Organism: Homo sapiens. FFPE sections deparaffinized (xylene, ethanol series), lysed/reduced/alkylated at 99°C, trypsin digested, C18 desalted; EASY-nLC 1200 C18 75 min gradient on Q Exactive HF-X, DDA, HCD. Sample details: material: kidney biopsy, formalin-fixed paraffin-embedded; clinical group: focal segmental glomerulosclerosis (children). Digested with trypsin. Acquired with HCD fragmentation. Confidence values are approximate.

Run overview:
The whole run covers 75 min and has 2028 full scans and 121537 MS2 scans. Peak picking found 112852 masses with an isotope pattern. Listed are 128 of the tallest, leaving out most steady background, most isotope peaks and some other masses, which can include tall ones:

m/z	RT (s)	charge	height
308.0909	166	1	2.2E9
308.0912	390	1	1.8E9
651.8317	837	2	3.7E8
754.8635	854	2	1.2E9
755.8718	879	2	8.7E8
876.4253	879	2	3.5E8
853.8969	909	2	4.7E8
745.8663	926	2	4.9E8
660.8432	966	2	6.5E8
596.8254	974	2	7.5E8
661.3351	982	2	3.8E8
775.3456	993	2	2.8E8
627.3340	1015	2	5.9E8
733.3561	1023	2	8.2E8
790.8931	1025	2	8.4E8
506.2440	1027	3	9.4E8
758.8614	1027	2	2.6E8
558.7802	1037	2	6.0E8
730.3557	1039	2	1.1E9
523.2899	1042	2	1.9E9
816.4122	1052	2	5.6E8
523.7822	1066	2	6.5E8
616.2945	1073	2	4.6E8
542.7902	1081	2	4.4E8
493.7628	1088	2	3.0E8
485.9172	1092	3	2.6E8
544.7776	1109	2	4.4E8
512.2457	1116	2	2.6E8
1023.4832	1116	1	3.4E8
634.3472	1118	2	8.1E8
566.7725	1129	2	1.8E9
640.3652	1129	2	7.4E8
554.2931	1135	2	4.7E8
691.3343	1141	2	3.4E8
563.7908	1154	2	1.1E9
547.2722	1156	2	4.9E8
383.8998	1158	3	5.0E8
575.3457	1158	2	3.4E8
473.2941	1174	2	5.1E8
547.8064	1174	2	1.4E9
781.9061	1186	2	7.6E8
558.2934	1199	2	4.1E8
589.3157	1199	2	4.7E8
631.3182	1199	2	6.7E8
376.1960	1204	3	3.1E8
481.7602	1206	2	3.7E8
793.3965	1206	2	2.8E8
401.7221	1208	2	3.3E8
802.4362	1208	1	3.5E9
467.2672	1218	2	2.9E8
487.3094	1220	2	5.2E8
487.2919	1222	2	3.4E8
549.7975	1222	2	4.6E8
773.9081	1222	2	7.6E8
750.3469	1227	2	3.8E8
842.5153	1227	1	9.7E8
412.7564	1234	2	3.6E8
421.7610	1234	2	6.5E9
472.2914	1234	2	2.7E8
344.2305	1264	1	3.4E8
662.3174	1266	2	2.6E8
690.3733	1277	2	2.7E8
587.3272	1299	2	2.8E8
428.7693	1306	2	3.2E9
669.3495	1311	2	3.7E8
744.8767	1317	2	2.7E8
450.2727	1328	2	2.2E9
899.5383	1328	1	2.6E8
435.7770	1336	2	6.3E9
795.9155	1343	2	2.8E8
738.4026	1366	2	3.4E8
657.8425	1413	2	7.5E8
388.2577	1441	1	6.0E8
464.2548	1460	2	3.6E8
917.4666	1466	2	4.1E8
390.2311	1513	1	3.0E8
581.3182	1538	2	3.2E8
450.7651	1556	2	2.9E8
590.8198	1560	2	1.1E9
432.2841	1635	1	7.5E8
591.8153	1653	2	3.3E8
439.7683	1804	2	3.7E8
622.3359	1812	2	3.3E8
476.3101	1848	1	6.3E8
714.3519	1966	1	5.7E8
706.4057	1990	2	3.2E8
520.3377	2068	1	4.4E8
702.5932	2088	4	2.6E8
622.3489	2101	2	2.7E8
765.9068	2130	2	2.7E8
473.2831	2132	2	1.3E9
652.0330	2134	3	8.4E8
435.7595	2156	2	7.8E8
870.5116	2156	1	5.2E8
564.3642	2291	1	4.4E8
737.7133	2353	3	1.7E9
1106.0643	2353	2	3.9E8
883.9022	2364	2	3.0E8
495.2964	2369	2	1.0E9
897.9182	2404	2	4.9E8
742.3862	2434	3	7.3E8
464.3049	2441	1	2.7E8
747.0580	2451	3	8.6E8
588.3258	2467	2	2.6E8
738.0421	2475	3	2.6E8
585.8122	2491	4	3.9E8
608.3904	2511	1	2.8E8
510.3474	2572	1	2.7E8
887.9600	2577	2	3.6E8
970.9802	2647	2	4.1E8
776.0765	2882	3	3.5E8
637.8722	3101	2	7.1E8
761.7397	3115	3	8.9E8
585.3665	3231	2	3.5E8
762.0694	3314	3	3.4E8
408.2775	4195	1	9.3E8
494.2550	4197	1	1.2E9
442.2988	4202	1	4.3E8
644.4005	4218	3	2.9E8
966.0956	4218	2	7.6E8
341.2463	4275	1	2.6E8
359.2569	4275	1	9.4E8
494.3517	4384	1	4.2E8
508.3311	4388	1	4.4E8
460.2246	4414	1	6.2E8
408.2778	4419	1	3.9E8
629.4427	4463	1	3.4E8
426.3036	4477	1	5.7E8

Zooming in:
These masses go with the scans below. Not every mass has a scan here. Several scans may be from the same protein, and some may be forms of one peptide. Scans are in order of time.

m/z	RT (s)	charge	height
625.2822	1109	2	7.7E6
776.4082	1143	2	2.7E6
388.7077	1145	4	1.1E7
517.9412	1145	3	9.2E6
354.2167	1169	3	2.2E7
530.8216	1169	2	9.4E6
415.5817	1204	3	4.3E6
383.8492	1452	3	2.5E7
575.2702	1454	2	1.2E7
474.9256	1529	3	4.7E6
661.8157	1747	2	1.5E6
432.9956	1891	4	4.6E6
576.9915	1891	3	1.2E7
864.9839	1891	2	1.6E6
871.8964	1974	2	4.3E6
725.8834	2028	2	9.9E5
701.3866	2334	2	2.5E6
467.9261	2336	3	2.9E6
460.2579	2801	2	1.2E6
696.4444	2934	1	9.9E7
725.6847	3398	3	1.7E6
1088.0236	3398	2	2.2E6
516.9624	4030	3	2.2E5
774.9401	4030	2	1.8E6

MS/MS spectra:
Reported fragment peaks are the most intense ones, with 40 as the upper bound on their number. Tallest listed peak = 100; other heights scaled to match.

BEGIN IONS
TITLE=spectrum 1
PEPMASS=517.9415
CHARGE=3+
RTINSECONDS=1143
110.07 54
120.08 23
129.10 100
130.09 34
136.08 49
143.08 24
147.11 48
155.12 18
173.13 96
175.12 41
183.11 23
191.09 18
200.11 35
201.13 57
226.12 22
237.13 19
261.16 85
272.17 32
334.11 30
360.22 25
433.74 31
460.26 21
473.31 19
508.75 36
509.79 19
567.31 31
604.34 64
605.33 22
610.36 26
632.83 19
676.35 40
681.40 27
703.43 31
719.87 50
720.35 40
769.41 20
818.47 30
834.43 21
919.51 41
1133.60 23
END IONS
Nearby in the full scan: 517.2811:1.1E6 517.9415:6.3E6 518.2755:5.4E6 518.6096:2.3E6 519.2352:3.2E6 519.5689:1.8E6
Candidate: LSSMDVTHAHLVNK
Reliability: 0.99
Peak assignments: 110.07: imm. H; 129.10: y1-H2O; 130.09: y1-NH3; 147.11: y1; 173.13: a2; 183.11: b2-H2O; 201.13: b2; 261.16: y2; 334.11: int. SMD; 360.22: y3; 460.26: y8++; 473.31: y4; 509.79: y9++; 567.31: y10++; 610.36: y5; 632.83: y11++; 676.35: y12++; 681.40: y6; 719.87: y13++; 818.47: y7; 919.51: y8; 1133.60: y10

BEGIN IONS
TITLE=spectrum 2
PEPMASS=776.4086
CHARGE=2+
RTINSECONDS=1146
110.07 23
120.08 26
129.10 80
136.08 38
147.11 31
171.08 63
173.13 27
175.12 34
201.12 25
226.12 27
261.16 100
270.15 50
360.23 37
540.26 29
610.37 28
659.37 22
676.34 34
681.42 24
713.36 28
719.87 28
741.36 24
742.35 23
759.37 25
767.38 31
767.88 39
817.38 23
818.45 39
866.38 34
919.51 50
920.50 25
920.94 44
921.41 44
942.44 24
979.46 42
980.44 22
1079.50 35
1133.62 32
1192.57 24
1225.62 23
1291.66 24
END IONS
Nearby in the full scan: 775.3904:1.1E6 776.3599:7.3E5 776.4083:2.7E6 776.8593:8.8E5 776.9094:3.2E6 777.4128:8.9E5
Same neutral mass as scan 1, in a different charge state and at about the same time. Recurring here: scan 1's y1, y2, y3, y5, y7, y8, y12++ and y13++.
Candidate: LSSMDVTHAHLVNK
Reliability: 0.99
Peak assignments: 110.07: imm. H; 129.10: y1-H2O; 147.11: y1; 173.13: a2; 201.12: b2; 261.16: y2; 270.15: b3-H2O; 360.23: y3; 540.26: b10++; 610.37: y5; 676.34: y12++; 719.87: y13++; 767.88: parent-NH3++; 818.45: y7; 919.51: y8; 942.44: b9; 1079.50: b10; 1133.62: y10; 1192.57: b11; 1291.66: b12

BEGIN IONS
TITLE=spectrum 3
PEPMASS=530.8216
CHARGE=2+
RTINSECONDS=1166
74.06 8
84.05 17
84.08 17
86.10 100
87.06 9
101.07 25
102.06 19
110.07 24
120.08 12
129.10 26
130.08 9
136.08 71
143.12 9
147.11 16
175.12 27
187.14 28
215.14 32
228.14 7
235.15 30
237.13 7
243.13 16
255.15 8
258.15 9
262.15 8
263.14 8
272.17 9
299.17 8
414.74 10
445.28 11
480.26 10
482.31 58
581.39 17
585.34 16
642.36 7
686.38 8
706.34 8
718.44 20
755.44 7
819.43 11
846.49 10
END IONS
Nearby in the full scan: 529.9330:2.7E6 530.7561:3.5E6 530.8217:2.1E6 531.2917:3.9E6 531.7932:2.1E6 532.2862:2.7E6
Candidate: TLQHVPIPR
Reliability: 0.99
Peak assignments: 74.06: a1; 84.05: imm. Q-NH3; 86.10: imm. L/I; 101.07: imm. Q; 110.07: imm. H; 175.12: y1; 187.14: a2; 215.14: b2; 237.13: int. HV; 255.15: y2-NH3; 272.17: y2; 480.26: b4; 482.31: y4; 581.39: y5; 718.44: y6; 846.49: y7

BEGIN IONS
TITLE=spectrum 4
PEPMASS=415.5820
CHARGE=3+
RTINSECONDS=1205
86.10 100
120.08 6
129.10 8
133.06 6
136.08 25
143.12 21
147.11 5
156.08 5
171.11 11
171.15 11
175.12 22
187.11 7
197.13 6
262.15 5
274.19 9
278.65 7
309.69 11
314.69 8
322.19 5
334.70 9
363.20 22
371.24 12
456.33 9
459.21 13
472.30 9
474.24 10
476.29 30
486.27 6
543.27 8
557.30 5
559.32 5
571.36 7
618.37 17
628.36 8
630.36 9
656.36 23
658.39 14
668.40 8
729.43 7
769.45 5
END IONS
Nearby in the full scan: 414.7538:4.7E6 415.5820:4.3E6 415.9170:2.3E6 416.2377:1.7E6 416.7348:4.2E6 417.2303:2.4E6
Candidate: VEK(me)DGLILTSR
Reliability: 0.55
Next best: VE(me)KDGLILTSR - 0.15; VEKD(me)GLILTSR - 0.15
Peak assignments, assuming the first: 86.10: imm. L/I; 143.12: int. GL-CO; 171.11: int. GL; 175.12: y1; 262.15: y2; 363.20: y3; 371.24: y7-H2O++; 476.29: y4; 486.27: b4; 543.27: b5; 571.36: y5-H2O; 656.36: b6; 769.45: b7

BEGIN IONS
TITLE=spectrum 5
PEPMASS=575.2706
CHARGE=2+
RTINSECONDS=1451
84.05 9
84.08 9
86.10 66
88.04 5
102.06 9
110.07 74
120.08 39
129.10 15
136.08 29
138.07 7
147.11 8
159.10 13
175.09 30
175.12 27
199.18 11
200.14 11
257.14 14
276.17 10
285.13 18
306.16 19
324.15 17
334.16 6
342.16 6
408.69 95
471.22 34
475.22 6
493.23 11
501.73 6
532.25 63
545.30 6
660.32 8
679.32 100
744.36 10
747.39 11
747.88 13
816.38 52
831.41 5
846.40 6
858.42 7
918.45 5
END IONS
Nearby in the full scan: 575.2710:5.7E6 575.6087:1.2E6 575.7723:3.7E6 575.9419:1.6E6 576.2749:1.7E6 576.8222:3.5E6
Candidate: FWHFGGNER
Reliability: 0.99
Peak assignments: 84.05: imm. E-H2O; 102.06: imm. E; 110.07: imm. H; 120.08: imm. F; 159.10: imm. W; 175.12: y1; 257.14: int. HF-CO; 285.13: int. HF; 306.16: a2; 324.15: int. WH; 334.16: b2; 342.16: int. HFG; 408.69: y7++; 471.22: b3; 501.73: y8++; 532.25: y5; 679.32: y6; 816.38: y7

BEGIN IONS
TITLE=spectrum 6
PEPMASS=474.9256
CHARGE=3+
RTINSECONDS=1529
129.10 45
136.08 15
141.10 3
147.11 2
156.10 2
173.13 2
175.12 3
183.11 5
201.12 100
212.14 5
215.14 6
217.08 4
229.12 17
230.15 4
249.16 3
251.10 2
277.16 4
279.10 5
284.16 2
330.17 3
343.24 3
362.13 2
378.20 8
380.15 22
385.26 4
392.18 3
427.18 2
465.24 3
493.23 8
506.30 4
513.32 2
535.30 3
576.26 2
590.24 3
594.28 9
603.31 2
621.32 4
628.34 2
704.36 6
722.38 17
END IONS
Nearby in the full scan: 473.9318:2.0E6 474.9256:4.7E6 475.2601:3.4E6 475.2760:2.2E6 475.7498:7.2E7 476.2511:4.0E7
Candidate: GGGHILPYDQPLR
Reliability: 0.90
Peak assignments: 136.08: imm. Y; 175.12: y1; 385.26: y3; 513.32: y4; 535.30: b6; 628.34: y5

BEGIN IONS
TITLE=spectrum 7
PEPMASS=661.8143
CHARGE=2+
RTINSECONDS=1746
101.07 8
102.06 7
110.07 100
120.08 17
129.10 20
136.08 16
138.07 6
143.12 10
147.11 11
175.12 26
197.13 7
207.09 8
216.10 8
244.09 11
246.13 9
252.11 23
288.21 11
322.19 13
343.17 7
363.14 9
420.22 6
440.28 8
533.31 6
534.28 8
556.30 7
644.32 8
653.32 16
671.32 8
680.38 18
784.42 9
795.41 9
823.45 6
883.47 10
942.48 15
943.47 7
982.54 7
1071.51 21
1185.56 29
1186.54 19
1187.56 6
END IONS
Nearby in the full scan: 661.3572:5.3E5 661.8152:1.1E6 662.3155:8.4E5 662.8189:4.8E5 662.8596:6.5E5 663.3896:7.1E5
Candidate: HNEFDFISGTR
Reliability: 0.99
Peak assignments: 102.06: imm. E; 110.07: imm. H; 120.08: imm. F; 175.12: y1; 252.11: b2; 363.14: b3-H2O; 420.22: y4; 533.31: y5; 680.38: y6; 795.41: y7; 942.48: y8; 1071.51: y9; 1185.56: y10

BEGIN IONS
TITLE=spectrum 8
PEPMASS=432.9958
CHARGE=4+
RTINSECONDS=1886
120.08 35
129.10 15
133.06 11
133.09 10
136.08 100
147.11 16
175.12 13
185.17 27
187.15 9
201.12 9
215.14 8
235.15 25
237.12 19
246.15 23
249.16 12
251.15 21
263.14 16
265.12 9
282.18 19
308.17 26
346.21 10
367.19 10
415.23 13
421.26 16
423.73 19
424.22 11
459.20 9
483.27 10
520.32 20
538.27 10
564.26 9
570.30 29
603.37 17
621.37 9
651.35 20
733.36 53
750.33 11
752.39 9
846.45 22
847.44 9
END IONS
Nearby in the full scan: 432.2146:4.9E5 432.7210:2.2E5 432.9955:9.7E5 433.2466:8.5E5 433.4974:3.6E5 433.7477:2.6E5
Candidate: LHGLVTYVIYSHAQK
Reliability: 0.99
Peak assignments: 129.10: y1-H2O; 136.08: imm. Y; 147.11: y1; 201.12: int. VT; 235.15: int. YV-CO; 237.12: int. TY-CO; 251.15: b2; 263.14: int. YV; 265.12: int. TY; 308.17: b3; 346.21: y3; 367.19: y6++; 421.26: b4; 423.73: y7++; 459.20: int. YSHA; 483.27: y4; 520.32: b5; 570.30: y5; 603.37: b6-H2O; 621.37: b6; 733.36: y6; 846.45: y7

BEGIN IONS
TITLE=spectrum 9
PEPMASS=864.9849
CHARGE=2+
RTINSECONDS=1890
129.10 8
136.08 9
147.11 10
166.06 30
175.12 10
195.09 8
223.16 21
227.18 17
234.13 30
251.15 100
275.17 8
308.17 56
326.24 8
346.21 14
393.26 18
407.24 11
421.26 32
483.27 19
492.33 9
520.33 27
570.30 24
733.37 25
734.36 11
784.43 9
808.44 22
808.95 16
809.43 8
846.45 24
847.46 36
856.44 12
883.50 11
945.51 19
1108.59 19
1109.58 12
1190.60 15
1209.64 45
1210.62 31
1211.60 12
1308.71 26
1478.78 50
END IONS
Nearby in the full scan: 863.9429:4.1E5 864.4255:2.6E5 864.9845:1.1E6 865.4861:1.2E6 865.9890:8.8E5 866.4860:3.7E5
Same neutral mass as scan 8, in a different charge state and at about the same time. Shared peaks include that scan's b4, b5, y1, y3, y4, y5, y6 and y7.
Candidate: LHGLVTYVIYSHAQK
Reliability: 0.99
Peak assignments: 129.10: y1-H2O; 136.08: imm. Y; 147.11: y1; 195.09: int. HG; 223.16: a2; 251.15: b2; 275.17: y2; 308.17: b3; 346.21: y3; 393.26: a4; 407.24: int. HGLV; 421.26: b4; 483.27: y4; 492.33: a5; 520.33: b5; 570.30: y5; 733.37: y6; 808.44: y14++; 846.45: y7; 945.51: y8; 1108.59: y9; 1209.64: y10; 1308.71: y11

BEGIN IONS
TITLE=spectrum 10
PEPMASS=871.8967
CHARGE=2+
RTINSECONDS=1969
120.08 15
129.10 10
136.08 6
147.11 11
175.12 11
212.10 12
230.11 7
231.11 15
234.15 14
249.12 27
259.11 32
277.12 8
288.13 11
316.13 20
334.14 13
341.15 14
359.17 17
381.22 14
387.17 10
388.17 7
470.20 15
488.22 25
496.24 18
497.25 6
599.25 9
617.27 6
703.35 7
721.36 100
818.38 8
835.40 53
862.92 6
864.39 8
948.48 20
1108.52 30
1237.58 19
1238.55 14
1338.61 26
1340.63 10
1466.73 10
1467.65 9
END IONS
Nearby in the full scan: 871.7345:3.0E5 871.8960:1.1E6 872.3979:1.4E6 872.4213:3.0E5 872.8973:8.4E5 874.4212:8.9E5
Candidate: EFGATEC(cam)INPQDFSK
Reliability: 0.99
Peak assignments: 120.08: imm. F; 129.10: y1-H2O; 147.11: y1; 212.10: int. NP; 230.11: int. GAT; 234.15: y2; 249.12: a2; 259.11: b2-H2O; 277.12: b2; 316.13: b3-H2O; 334.14: b3; 341.15: int. PQD; 381.22: y3; 387.17: b4-H2O; 388.17: int. C(cam)IN; 488.22: b5-H2O; 496.24: y4; 617.27: b6-H2O; 703.35: y6-H2O; 721.36: y6; 818.38: y7-NH3; 835.40: y7; 948.48: y8; 1108.52: y9; 1237.58: y10; 1338.61: y11

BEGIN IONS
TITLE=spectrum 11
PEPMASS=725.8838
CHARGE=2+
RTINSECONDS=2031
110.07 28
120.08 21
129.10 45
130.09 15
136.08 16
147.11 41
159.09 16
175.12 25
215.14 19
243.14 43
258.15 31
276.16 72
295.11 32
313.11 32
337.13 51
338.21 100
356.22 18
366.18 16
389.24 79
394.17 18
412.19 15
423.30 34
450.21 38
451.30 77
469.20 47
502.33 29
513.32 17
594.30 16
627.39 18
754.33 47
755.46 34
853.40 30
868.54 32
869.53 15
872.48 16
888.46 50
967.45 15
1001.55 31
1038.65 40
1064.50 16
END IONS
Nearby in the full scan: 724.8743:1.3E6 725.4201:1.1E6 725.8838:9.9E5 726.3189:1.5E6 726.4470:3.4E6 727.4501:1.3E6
Candidate: (fo)-GGGHILPYDQPLR
Reliability: 0.35
Peak assignments: 110.07: imm. H; 136.08: imm. Y; 175.12: y1; 337.13: b4; 450.21: b5; 513.32: y4; 888.46: y7; 1001.55: y8

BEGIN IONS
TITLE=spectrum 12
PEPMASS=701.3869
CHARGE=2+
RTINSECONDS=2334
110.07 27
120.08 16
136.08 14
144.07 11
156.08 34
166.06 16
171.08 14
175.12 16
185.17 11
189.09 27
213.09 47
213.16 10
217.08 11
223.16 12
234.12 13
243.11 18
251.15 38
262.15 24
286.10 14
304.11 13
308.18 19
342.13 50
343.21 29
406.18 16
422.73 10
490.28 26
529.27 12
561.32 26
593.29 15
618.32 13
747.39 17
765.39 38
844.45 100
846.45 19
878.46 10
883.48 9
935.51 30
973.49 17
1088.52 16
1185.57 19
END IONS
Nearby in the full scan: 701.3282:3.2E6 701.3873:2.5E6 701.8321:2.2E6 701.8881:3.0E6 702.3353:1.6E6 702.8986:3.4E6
Against scan 8, the neutral mass is about 327.19 Da lighter. Shared peaks include scan 8's b2 and b3. Moved by the same mass: that scan's y4 to 156.08 (y1 here), y5 to 243.11 (y2 here), y6 to 406.18 (y3 here).
Candidate: LHGLVTYVIYSH
Reliability: 0.99
Peak assignments: 110.07: imm. H; 136.08: imm. Y; 156.08: y1; 223.16: a2; 243.11: y2; 251.15: b2; 308.18: b3; 406.18: y3; 618.32: y5

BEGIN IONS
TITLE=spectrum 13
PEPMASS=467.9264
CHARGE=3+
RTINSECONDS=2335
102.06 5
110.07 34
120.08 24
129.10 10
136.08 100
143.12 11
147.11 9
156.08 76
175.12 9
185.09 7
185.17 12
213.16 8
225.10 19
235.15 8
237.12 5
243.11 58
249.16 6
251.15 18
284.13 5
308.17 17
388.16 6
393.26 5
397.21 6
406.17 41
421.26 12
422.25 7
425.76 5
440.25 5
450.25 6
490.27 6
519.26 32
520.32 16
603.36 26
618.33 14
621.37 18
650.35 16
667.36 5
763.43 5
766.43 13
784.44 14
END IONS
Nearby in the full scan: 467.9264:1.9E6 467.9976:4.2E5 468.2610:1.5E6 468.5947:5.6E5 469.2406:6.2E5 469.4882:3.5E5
The same neutral mass as scan 12, in a different charge state and at about the same time. The peaks in common include that scan's b2, b3, y1, y2, y3 and y5.
Candidate: LHGLVTYVIYSH
Reliability: 0.99
Peak assignments: 110.07: imm. H; 136.08: imm. Y; 156.08: y1; 185.17: int. LV-CO; 213.16: int. LV; 225.10: y2-H2O; 243.11: y2; 251.15: b2; 308.17: b3; 388.16: y3-H2O; 406.17: y3; 421.26: b4; 519.26: y4; 520.32: b5; 603.36: b6-H2O; 618.33: y5; 621.37: b6; 766.43: b7-H2O; 784.44: b7

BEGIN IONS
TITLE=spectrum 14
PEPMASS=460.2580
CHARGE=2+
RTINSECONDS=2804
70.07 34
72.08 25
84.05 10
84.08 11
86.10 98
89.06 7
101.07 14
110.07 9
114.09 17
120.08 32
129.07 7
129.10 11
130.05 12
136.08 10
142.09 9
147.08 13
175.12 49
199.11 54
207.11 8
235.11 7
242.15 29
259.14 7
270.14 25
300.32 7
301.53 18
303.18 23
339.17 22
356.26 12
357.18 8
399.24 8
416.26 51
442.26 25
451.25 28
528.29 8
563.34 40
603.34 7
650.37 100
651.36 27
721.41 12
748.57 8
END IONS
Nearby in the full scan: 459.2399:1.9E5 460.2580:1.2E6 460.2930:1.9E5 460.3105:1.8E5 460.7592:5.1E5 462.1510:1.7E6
Candidate: (fo)-IGASFLQR
Reliability: 0.90
Peak assignments: 84.05: imm. Q-NH3; 86.10: imm. L/I; 101.07: imm. Q; 114.09: a1; 120.08: imm. F; 129.07: int. GA; 142.09: b1; 175.12: y1; 199.11: b2; 207.11: int. SF-CO; 235.11: int. SF; 242.15: a3; 270.14: b3; 303.18: y2; 339.17: b4-H2O; 357.18: b4; 399.24: y3-NH3; 416.26: y3; 451.25: parent-H2O++; 563.34: y4; 650.37: y5; 721.41: y6

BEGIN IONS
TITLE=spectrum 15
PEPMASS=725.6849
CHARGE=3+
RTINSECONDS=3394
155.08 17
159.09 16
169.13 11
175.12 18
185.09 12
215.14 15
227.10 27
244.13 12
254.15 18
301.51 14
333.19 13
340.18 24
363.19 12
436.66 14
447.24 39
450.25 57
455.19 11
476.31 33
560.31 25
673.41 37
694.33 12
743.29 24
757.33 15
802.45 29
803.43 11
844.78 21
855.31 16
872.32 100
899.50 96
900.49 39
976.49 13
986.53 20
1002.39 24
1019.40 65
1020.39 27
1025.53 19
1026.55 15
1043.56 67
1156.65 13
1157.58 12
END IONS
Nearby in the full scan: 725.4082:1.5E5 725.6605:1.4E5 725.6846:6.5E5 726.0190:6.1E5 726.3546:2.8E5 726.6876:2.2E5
Candidate: DPQNC(cam)QEFLGSPELINWK
Reliability: 0.99
Peak assignments: 159.09: imm. W; 185.09: a2; 227.10: int. PE; 333.19: y2; 447.24: y3; 450.25: y7++; 455.19: b4; 560.31: y4; 673.41: y5; 743.29: b6; 802.45: y6; 855.31: b7-NH3; 872.32: b7; 899.50: y7; 986.53: y8; 1019.40: b8; 1025.53: y9-H2O; 1043.56: y9; 1156.65: y10

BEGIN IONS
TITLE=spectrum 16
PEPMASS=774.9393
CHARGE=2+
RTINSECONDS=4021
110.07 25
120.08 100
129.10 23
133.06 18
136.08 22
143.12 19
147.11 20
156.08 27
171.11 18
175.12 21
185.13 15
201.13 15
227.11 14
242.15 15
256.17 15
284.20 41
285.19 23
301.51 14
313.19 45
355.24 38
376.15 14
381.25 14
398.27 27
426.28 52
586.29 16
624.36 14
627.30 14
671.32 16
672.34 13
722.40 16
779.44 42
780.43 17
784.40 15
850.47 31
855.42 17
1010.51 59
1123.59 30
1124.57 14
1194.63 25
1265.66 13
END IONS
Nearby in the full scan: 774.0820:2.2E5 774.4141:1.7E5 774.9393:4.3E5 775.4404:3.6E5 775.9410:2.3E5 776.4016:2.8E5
Candidate: GLIAAIC(cam)AGPTALLAH
Reliability: 0.99
Peak assignments: 110.07: imm. H; 143.12: a2; 156.08: y1; 171.11: b2; 227.11: y2; 256.17: int. IAA; 284.20: b3; 355.24: b4; 779.44: y8; 850.47: y9; 1010.51: y10; 1123.59: y11; 1194.63: y12; 1265.66: y13

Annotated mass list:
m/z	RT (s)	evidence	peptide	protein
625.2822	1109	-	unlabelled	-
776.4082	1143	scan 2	LSSMDVTHAHLVNK	GLYAT
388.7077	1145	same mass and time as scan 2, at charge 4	LSSMDVTHAHLVNK	GLYAT
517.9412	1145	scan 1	LSSMDVTHAHLVNK	GLYAT
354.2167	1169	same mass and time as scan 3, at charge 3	TLQHVPIPR	GLYAT
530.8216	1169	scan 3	TLQHVPIPR	GLYAT
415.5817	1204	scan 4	VEK(me)DGLILTSR (site uncertain)	PARK7
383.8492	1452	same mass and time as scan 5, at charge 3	FWHFGGNER	GLYAT
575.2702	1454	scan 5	FWHFGGNER	GLYAT
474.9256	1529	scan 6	GGGHILPYDQPLR	CPVL
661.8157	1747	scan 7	HNEFDFISGTR	PAPSS2
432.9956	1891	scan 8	LHGLVTYVIYSHAQK	GLYAT
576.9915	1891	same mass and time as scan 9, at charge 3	LHGLVTYVIYSHAQK	GLYAT
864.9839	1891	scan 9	LHGLVTYVIYSHAQK	GLYAT
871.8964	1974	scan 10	EFGATEC(cam)INPQDFSK	ADH5
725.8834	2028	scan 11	(fo)-GGGHILPYDQPLR (only a guess)	CPVL, if the peptide is right
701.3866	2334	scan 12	LHGLVTYVIYSH	GLYAT
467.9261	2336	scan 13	LHGLVTYVIYSH	GLYAT
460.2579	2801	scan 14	(fo)-IGASFLQR	GOT2
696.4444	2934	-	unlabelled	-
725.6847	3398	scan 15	DPQNC(cam)QEFLGSPELINWK	GLYAT
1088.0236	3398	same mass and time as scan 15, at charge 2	DPQNC(cam)QEFLGSPELINWK	GLYAT
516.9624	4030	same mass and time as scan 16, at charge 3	GLIAAIC(cam)AGPTALLAH	PARK7
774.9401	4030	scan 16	GLIAAIC(cam)AGPTALLAH	PARK7

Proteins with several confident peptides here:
- Scans 1, 2, 3, 5, 8, 9, 12, 13 and 15: 6 peptides of Glycine N-acyltransferase (GLYAT, Q6IB77). These scans cover residues 82-99, 170-192, 239-253 and 278-286 of its 296 residues.
- Scans 4 and 16: 2 peptides of Parkinson disease protein 7 (PARK7, Q99497). These scans cover residues 100-115 and 146-156 of its 189 residues.